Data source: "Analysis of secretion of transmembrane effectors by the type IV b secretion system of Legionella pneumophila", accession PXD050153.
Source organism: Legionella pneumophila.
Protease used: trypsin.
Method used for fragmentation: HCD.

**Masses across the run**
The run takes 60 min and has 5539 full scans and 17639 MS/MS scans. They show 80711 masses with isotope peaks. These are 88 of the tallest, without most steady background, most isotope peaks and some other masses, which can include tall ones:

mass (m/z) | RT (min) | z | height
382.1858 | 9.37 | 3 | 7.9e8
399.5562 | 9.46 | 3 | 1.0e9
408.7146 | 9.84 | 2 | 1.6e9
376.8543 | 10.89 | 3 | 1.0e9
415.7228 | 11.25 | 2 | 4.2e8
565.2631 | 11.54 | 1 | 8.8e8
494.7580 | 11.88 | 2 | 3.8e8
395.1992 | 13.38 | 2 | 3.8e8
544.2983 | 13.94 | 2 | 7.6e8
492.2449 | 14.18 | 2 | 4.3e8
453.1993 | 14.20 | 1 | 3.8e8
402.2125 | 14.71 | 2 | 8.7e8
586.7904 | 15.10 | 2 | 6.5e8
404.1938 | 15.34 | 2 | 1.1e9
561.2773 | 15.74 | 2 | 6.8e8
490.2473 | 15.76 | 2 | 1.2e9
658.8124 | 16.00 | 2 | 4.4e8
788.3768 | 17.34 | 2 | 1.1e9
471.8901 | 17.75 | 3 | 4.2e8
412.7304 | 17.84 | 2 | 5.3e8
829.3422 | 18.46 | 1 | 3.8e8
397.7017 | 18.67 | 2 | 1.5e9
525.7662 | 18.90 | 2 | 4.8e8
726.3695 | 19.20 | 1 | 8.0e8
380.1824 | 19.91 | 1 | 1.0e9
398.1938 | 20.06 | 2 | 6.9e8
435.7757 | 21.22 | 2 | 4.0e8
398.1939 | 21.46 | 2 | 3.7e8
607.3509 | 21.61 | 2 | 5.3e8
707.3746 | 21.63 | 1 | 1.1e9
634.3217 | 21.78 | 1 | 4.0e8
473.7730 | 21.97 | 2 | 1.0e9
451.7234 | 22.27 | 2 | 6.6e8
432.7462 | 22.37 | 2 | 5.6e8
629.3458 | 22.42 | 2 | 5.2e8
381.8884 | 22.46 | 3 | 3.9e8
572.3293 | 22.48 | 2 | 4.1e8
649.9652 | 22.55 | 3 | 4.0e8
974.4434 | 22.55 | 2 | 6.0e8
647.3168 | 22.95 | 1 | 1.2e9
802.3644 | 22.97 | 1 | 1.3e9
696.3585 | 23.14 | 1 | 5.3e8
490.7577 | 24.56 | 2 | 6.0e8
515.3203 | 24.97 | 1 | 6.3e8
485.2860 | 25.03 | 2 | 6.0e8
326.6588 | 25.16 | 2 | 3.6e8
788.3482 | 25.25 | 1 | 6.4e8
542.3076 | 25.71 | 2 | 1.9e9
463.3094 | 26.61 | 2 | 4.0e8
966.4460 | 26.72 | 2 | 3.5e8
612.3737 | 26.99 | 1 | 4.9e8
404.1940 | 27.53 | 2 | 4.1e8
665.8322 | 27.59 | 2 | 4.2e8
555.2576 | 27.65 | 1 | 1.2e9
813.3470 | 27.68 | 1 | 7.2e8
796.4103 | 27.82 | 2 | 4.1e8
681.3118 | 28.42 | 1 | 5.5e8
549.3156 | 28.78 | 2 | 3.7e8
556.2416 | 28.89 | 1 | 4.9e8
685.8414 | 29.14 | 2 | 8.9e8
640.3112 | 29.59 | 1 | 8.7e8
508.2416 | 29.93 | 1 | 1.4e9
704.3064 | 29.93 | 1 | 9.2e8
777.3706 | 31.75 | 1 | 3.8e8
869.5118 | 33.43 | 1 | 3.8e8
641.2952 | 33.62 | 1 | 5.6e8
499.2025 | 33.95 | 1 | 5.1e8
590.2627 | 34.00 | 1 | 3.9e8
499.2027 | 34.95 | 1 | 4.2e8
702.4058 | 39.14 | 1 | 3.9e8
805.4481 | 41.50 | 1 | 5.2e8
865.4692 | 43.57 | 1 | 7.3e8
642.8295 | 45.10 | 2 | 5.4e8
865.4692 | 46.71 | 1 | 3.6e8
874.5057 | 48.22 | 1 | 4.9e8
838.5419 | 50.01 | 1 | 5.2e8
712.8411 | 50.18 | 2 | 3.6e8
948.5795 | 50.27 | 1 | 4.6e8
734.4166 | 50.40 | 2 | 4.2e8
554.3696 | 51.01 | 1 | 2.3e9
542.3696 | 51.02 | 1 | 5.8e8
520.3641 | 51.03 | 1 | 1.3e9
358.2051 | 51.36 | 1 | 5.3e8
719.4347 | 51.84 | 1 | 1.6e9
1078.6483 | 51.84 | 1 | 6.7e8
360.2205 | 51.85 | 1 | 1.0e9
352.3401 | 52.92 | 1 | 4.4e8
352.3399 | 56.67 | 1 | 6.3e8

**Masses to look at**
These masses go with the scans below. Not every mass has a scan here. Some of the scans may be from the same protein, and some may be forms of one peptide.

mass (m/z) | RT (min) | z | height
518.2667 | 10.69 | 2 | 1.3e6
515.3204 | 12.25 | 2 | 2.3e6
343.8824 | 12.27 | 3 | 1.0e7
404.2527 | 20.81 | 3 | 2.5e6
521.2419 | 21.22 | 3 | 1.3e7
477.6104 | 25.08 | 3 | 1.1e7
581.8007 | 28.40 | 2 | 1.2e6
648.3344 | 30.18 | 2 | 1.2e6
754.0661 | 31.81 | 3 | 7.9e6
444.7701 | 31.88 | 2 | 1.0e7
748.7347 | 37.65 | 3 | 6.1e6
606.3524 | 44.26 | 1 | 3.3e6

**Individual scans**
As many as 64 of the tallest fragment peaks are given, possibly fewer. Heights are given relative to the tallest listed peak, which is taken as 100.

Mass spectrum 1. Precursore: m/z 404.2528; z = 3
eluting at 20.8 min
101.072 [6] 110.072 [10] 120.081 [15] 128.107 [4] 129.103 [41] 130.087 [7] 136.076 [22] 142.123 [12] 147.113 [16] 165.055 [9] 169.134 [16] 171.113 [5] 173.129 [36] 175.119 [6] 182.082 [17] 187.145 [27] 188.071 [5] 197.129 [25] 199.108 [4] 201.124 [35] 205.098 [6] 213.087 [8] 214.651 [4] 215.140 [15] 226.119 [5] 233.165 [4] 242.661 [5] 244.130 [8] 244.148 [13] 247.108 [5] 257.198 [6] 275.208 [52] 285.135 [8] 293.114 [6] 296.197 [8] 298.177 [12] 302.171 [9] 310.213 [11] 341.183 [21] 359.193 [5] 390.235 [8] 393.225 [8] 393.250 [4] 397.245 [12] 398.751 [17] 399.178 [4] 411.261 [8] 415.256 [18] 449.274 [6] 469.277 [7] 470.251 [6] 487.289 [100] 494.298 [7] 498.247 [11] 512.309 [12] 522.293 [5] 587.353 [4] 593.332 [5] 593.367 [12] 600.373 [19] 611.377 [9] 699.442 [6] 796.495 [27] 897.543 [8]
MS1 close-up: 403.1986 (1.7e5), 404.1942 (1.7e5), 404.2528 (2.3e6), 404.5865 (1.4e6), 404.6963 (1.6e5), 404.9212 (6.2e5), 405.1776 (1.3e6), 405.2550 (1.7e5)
Peptide call: ITVTPVIPDKK, 99%
Assignments: {"y4": 487.289, "y2": 275.208, "y1-H2O": 129.103, "internal TV-CO": 173.129, "internal TV": 201.124, "a2": 187.145, "y7": 796.495, "b2-H2O": 197.129, "internal PDK": 341.183, "y5": 600.373, "b4": 415.256, "y7^2": 398.751, "y1": 147.113, "b2": 215.140, "y4^2": 244.148, "b5": 512.309, "b6-H2O": 593.367, "internal VTP": 298.177, "b4-H2O": 397.245, "internal PVI": 310.213, "internal TVT": 302.171, "b6": 611.377, "internal PD": 213.087, "y8": 897.543, "internal TPVI": 411.261, "b3-H2O": 296.197, "y3": 390.235, "internal DK": 244.130, "b5-H2O": 494.298, "y4-H2O": 469.277, "y1-NH3": 130.087, "y8^2": 449.274, "y2-H2O": 257.198, "y6": 699.442, "internal TP-CO": 171.113, "internal PVIPD": 522.293, "internal TP": 199.108}

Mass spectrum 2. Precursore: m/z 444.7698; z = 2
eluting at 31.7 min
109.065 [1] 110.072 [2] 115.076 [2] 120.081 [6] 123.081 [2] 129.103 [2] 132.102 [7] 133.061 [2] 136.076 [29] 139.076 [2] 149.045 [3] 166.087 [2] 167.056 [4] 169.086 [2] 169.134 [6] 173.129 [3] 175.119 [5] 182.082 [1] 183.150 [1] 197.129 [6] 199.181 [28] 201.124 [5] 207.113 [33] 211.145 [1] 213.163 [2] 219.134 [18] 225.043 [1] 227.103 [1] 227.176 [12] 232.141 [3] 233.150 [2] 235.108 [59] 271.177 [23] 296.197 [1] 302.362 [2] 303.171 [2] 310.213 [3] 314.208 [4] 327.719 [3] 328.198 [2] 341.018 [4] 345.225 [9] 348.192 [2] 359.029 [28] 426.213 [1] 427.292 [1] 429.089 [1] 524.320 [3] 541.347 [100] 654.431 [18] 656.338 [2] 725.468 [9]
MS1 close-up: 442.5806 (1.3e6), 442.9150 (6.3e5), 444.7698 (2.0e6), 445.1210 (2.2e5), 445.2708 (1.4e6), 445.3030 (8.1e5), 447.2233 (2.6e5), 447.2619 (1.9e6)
Peptide call: YALPVLGR, 99%
Assignments: {"y5": 541.347, "b2": 235.108, "a2": 207.113, "imm Y": 136.076, "y5^2": 271.177, "y6": 654.431, "y3": 345.225, "y7": 725.468, "internal PV-CO": 169.134, "internal PV": 197.129, "y1": 175.119, "y5-NH3": 524.320, "y6^2": 327.719, "internal LPV": 310.213, "y2": 232.141, "y3-NH3": 328.198, "b3": 348.192, "internal LP-CO": 183.150, "internal LP": 211.145}

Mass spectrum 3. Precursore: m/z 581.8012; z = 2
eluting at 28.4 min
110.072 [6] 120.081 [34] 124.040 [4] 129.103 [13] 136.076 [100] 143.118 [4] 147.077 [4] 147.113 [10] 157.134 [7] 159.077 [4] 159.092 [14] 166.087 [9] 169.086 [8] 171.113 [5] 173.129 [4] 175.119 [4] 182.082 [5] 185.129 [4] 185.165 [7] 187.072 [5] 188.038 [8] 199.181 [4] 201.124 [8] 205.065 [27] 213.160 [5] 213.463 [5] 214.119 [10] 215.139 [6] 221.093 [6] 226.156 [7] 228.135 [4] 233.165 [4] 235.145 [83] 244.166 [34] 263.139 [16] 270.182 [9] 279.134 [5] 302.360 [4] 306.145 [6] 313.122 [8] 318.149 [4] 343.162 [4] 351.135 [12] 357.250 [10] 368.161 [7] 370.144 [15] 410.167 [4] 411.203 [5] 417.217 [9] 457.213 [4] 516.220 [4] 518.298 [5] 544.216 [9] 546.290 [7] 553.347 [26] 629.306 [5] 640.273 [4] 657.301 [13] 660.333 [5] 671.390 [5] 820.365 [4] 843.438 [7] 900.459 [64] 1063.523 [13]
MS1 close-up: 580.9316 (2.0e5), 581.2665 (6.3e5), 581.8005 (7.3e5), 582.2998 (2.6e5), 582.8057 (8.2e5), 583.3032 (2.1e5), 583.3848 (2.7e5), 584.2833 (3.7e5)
Peptide call: VYGGDQWLPK, 99%
Assignments: {"imm Y": 136.076, "a2": 235.145, "y8": 900.459, "y2": 244.166, "b2": 263.139, "imm W": 159.092, "y1-H2O": 129.103, "y9": 1063.523, "y3": 357.250, "y1": 147.113, "y2-H2O": 226.156, "y7": 843.438, "internal YG": 221.093, "y5": 671.390}

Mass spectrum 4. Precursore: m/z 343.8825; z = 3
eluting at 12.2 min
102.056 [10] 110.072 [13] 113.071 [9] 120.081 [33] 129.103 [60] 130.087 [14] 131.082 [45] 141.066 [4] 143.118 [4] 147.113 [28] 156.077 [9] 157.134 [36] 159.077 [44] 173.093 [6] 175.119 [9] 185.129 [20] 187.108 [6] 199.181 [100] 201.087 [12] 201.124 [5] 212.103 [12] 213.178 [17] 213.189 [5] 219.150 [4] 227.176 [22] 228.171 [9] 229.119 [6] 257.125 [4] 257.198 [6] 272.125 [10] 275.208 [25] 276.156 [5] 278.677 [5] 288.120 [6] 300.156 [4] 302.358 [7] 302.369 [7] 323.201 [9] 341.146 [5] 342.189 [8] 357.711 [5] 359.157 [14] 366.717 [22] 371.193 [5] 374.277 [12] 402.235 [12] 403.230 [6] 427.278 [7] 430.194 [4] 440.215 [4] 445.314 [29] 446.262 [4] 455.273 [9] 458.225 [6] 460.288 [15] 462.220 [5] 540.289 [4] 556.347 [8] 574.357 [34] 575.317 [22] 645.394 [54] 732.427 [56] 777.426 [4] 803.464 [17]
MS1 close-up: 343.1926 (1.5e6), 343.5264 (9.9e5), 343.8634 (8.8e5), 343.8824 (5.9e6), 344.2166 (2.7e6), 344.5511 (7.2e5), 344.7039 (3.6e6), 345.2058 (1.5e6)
Peptide call: LLASAEAVKK, 99%
Assignments: {"a2": 199.181, "y1-H2O": 129.103, "y7": 732.427, "y6": 645.394, "internal AS-CO": 131.082, "internal AS": 159.077, "internal LA-CO": 157.134, "y5": 574.357, "y4": 445.314, "y1": 147.113, "y2": 275.208, "y7^2": 366.717, "b2": 227.176, "internal LA": 185.129, "y8": 803.464, "y1-NH3": 130.087, "internal ASAE": 359.157, "y3": 374.277, "y8^2": 402.235, "internal AE": 201.087, "internal AEA": 272.125, "imm E": 102.056, "y6^2": 323.201, "internal VK": 228.171, "y5-H2O": 556.347, "internal SAE": 288.120, "internal AE-CO": 173.093, "y2-H2O": 257.198, "y7-H2O^2": 357.711, "y5-H2O^2": 278.677, "internal AEAV": 371.193, "internal AS-H2O": 141.066, "internal EAV": 300.156}

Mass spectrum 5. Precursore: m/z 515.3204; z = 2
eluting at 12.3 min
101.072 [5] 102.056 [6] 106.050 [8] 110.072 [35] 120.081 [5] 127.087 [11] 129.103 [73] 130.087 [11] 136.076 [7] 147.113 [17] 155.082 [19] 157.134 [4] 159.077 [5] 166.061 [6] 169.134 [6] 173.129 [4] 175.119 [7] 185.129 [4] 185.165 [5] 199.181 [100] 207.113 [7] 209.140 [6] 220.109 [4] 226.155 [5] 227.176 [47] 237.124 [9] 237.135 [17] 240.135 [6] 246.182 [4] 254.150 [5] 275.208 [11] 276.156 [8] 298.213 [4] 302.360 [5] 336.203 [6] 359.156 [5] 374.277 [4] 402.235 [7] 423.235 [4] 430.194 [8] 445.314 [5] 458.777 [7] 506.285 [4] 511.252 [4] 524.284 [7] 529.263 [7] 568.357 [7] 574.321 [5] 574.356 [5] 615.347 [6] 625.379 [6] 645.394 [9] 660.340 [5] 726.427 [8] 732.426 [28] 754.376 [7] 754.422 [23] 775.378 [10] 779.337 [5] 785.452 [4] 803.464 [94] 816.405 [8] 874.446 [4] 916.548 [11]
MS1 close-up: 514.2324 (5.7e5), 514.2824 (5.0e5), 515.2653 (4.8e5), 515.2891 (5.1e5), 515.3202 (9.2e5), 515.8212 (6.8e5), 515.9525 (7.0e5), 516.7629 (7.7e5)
Same neutral mass as scan 4, at another charge and at about the same time. Recurring here: that scan's y2, y3, y4, y5, y6, y7, y8 and y8^2.
Peptide call: LLASAEAVKK, 99%
Assignments: {"a2": 199.181, "y8": 803.464, "y1-H2O": 129.103, "b2": 227.176, "y7": 732.426, "y1": 147.113, "y1-NH3": 130.087, "y9": 916.548, "y2": 275.208, "y6": 645.394, "y8^2": 402.235, "y9^2": 458.777, "imm E": 102.056, "y4": 445.314, "y5": 574.356, "internal ASAE": 359.156, "internal AS": 159.077, "y3": 374.277, "y8-H2O": 785.452, "b3": 298.213, "internal LA": 185.129, "internal LA-CO": 157.134}

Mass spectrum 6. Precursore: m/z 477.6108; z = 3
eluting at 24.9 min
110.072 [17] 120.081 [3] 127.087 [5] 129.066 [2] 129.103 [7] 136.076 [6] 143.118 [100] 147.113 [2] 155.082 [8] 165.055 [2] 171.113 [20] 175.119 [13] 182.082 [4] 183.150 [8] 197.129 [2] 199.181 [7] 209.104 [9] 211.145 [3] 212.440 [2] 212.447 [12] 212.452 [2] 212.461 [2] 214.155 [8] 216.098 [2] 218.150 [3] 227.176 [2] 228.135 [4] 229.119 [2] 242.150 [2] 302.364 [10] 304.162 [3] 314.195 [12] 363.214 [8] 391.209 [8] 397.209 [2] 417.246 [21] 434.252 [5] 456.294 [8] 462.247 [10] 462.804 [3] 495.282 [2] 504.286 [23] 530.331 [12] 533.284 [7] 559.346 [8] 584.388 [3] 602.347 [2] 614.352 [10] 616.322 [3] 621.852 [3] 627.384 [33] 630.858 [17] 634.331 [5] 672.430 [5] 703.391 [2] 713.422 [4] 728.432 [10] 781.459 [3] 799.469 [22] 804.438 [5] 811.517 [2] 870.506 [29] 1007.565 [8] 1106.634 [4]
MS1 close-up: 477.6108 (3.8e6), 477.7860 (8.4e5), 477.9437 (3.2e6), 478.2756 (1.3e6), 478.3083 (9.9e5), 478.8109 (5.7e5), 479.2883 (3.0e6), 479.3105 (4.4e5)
Peptide call: GLGPVHAATPILER, 99%
Assignments: {"a2": 143.118, "y5": 627.384, "y8": 870.506, "y9^2": 504.286, "y7": 799.469, "y3": 417.246, "b2": 171.113, "imm H": 110.072, "y12^2": 630.858, "y1": 175.119, "y5^2": 314.195, "y4": 530.331, "y6": 728.432, "internal HA": 209.104, "internal GPVH": 391.209, "y9": 1007.565, "internal GP": 155.082, "internal PI-CO": 183.150, "internal IL-CO": 199.181, "internal GP-CO": 127.087, "b9": 804.438, "b3": 228.135, "y10": 1106.634, "y12-H2O^2": 621.852, "internal PI": 211.145, "y2": 304.162, "y7-H2O": 781.459, "b8": 703.391, "y11^2": 602.347, "internal PV": 197.129, "y9-H2O^2": 495.282, "internal IL": 227.176}

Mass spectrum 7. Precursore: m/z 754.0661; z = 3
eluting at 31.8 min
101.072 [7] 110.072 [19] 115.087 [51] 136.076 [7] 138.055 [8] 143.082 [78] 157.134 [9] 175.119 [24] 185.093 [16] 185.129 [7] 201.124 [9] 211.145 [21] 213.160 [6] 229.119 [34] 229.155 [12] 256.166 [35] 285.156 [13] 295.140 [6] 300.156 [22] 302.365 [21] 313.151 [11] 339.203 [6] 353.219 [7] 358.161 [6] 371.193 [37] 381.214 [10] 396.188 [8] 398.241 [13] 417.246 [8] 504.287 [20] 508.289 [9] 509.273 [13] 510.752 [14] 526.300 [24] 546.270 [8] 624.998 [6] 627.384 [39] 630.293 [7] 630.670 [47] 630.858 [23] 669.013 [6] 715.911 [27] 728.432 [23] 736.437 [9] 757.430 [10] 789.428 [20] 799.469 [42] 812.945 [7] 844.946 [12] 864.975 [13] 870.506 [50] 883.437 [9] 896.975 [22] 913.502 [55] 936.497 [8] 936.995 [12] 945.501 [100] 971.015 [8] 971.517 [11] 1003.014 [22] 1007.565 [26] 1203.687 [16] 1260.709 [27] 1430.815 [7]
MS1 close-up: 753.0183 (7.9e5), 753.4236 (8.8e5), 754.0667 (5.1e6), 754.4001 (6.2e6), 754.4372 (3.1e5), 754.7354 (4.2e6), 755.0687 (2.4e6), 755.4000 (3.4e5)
Against scan 6, the neutral mass is about 829.37 Da heavier. The peaks in common include that scan's y3, y5, y6, y7, y8, y9, y9^2 and y12^2.
Peptide call: AALDPSQM(ox)GLGPVHAATPILER, 99%
Assignments: {"y18^2": 945.501, "b2": 143.082, "y18-CH4SO^2": 913.502, "a2": 115.087, "y8": 870.506, "y7": 799.469, "y5": 627.384, "b4": 371.193, "b3": 256.166, "internal LD": 229.119, "y12": 1260.709, "y14^2": 715.911, "y9": 1007.565, "y1": 175.119, "y6": 728.432, "y12^2": 630.858, "internal ALD": 300.156, "y19^2": 1003.014, "y17^2": 896.975, "internal PI": 211.145, "y9^2": 504.287, "y15^2": 789.428, "imm H": 110.072, "y11": 1203.687, "internal PS": 185.093, "y17-CH4SO^2": 864.975, "y16-NH3^2": 844.946, "y18-NH3^2": 936.995, "internal PSQ": 313.151, "y19-CH4SO^2 isotope": 971.517, "y15-CH4SO^2": 757.430, "internal AL-CO": 157.134, "internal LD-CO": 201.124, "y3": 417.246, "y18-H2O^2": 936.497, "y19-CH4SO^2": 971.015, "internal AL": 185.129, "internal PSQM(ox)GL": 630.293, "imm Q": 101.072, "y14": 1430.815, "internal PSQ-H2O": 295.140, "y19^3": 669.013}

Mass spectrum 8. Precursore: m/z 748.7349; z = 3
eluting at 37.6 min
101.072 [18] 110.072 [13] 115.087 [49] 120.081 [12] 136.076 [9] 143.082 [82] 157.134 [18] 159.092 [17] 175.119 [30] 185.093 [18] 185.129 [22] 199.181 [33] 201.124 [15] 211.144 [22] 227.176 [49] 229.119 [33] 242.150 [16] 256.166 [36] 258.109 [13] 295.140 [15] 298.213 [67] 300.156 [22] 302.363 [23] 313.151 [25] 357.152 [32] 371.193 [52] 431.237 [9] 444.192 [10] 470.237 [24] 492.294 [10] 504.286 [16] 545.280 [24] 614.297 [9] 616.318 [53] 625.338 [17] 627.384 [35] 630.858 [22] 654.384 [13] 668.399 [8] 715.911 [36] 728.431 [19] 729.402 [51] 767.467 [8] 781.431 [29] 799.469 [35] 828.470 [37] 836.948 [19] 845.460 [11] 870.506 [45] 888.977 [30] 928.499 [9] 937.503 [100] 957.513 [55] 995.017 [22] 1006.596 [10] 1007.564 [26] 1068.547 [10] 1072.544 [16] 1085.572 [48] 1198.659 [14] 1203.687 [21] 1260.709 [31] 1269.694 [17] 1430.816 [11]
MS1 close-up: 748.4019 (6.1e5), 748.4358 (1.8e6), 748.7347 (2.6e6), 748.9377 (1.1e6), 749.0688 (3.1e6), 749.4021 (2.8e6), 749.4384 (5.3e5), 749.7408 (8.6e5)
Against scan 7, the neutral mass is about 15.99 Da lighter. The peaks in common include that scan's y8, y9, y9^2, y11, y12, y12^2, y14 and y14^2. Shifted by that mass, divided by the ion's charge: that scan's y15^2 to 781.431, y17^2 to 888.977, y18^2 to 937.503, y19^2 to 995.017.
Peptide call: AALDPSQMGLGPVHAATPILER, 99%
Assignments: {"y18^2": 937.503, "b2": 143.082, "b4": 371.193, "a2": 115.087, "internal IL": 227.176, "y8": 870.506, "b3": 256.166, "y14^2": 715.911, "y5": 627.384, "y7": 799.469, "internal IL-CO": 199.181, "internal LD": 229.119, "y12": 1260.709, "y17^2": 888.977, "y1": 175.119, "y15^2": 781.431, "y9": 1007.564, "internal PSQ": 313.151, "internal AL": 185.129, "y12^2": 630.858, "y19^2": 995.017, "internal ALD": 300.156, "internal PI": 211.144, "y11": 1203.687, "y6": 728.431, "y16-NH3^2": 836.948, "internal PS": 185.093, "imm Q": 101.072, "internal AL-CO": 157.134, "y9^2": 504.286, "internal LD-CO": 201.124, "internal PSQ-H2O": 295.140, "imm H": 110.072, "y16^2": 845.460, "y14": 1430.816, "internal PSQM": 444.192, "y18-H2O^2": 928.499, "internal PSQMGL": 614.297}

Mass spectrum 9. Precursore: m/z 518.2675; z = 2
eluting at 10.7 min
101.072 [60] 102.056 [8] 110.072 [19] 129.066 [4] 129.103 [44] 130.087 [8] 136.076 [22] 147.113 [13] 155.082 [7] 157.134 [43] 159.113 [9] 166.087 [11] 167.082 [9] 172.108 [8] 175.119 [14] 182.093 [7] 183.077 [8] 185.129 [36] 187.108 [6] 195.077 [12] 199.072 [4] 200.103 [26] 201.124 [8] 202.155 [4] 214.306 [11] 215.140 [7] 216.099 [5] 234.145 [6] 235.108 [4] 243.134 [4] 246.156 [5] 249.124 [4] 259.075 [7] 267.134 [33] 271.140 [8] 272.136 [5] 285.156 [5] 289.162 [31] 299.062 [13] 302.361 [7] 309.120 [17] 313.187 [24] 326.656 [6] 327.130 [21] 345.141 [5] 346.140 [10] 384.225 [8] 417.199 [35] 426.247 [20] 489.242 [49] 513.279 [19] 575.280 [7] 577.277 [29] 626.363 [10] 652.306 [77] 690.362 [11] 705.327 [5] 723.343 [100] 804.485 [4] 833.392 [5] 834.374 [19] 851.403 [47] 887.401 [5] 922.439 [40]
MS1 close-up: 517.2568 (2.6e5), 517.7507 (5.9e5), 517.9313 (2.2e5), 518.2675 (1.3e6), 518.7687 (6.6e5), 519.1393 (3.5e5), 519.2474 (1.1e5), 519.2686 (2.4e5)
Peptide call: IAQAYAENR, 99%
Assignments: {"y6": 723.343, "y5": 652.306, "imm Q": 101.072, "y4": 489.242, "y7": 851.403, "a2": 157.134, "y8": 922.439, "b2": 185.129, "y7-H2O^2": 417.199, "y2": 289.162, "internal AQ": 200.103, "b3": 313.187, "imm Y": 136.076, "y7-NH3": 834.374, "y1": 175.119, "internal AQA": 271.140, "imm E": 102.056, "internal AQ-CO": 172.108, "b4": 384.225, "y5^2": 326.656, "y2-NH3": 272.136, "y6-H2O": 705.327, "y7-H2O": 833.392, "internal AY": 235.108}

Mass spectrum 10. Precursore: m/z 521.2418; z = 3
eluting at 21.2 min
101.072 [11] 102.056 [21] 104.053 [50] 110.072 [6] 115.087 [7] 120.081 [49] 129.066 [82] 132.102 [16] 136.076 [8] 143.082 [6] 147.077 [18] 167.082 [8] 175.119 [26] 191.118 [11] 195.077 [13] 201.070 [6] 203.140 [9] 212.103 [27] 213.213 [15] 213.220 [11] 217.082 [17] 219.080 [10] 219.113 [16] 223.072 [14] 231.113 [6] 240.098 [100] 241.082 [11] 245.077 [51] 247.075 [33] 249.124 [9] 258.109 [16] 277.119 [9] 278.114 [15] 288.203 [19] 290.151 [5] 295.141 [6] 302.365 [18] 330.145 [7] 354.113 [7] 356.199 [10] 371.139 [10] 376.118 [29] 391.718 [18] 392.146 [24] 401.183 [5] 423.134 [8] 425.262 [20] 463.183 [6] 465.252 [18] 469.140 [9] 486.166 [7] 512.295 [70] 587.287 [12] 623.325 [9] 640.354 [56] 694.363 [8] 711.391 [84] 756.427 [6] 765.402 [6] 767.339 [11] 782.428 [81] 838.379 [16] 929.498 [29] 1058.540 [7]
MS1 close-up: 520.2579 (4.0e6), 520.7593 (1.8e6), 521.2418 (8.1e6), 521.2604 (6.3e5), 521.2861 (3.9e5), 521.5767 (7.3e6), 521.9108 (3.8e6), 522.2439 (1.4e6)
Peptide call: EQMDEFAAQSHLR, 99%
Assignments: {"b2-H2O": 240.098, "y6": 711.391, "y7": 782.428, "y4": 512.295, "y5": 640.354, "internal DE": 245.077, "imm M": 104.053, "imm F": 120.081, "internal MD": 247.075, "y8": 929.498, "internal MDE": 376.118, "y1": 175.119, "internal DEF": 392.146, "a1": 102.056, "y3": 425.262, "y2": 288.203, "y8^2": 465.252, "y7^2": 391.718, "internal DE-CO": 217.082, "b2": 258.109, "internal FA": 219.113, "y10^2": 587.287, "imm Q": 101.072, "internal FA-CO": 191.118, "b2-NH3": 241.082, "internal MD-CO": 219.080, "b3-H2O": 371.139, "y6^2": 356.199, "internal EF-CO": 249.124, "internal EF": 277.119, "y5-NH3": 623.325, "y6-NH3": 694.363, "b4-H2O": 486.166, "y9": 1058.540, "internal AA-CO": 115.087, "imm H": 110.072, "internal DEFA": 463.183, "y7-NH3": 765.402, "internal AA": 143.082, "internal FAA": 290.151}

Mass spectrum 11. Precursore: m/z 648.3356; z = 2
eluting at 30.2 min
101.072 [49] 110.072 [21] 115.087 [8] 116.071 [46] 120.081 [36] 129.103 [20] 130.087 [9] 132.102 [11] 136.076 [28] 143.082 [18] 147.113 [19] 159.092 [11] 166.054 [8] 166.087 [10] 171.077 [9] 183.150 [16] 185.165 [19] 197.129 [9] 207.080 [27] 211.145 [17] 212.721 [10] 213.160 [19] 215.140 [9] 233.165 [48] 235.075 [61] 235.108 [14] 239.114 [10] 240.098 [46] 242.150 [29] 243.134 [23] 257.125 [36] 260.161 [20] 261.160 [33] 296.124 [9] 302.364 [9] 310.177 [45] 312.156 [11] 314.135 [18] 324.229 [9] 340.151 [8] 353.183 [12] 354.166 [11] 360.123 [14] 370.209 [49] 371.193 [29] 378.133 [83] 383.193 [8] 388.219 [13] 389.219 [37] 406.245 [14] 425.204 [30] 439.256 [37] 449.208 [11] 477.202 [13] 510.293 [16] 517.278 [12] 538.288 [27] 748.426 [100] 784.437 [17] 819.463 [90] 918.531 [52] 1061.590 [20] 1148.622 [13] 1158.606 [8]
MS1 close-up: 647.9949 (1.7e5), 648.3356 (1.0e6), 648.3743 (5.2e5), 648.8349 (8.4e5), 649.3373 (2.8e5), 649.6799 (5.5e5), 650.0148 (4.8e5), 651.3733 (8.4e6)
Peptide call: M(ox)SE(me)VAPIIDYK, 90%
Assignments: {"y6": 748.426, "y7": 819.463, "b3": 378.133, "b2": 235.075, "y8": 918.531, "y2": 310.177, "internal PIID": 439.256, "y3": 425.204, "imm Y": 136.076, "y4": 538.288, "a2": 207.080, "internal E(me)V": 243.134, "y1-H2O": 129.103, "y9": 1061.590, "y1": 147.113, "b3-CH4SO": 314.135, "internal PI": 211.145, "internal PI-CO": 183.150, "b3-H2O": 360.123, "y10": 1148.622, "b4": 477.202, "a4": 449.208, "y1-NH3": 130.087, "internal E(me)V-CO": 215.140, "internal PII": 324.229, "b2-CH4SO": 171.077}

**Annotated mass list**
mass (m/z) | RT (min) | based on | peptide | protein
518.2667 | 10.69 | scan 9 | IAQAYAENR | Thiolase (Q5ZV43)
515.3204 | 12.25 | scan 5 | LLASAEAVKK | Thiolase (Q5ZV43)
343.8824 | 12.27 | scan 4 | LLASAEAVKK | Thiolase (Q5ZV43)
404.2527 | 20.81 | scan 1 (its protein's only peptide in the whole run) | ITVTPVIPDKK | M23 family metallopeptidase (A0AAN5PJ30) (rests on one peptide)
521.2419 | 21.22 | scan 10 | EQMDEFAAQSHLR | Thiolase (Q5ZV43)
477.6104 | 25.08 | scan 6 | GLGPVHAATPILER | Thiolase (Q5ZV43)
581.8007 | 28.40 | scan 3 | VYGGDQWLPK | Isocitrate dehydrogenase [NADP] (A0A2S6F1P2)
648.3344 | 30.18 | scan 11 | M(ox)SE(me)VAPIIDYK | Thiolase (Q5ZV43)
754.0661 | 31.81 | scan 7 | AALDPSQM(ox)GLGPVHAATPILER | Thiolase (Q5ZV43)
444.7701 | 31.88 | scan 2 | YALPVLGR | Thiolase (Q5ZV43)
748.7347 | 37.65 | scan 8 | AALDPSQMGLGPVHAATPILER | Thiolase (Q5ZV43)
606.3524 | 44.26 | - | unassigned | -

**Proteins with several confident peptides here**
- Scans 2, 4, 5, 6, 7, 8, 9, 10 and 11: 7 peptides of Thiolase (lpg1597, Q5ZV43). These scans cover residues 199-231, 280-297 and 304-325 of its 439 residues.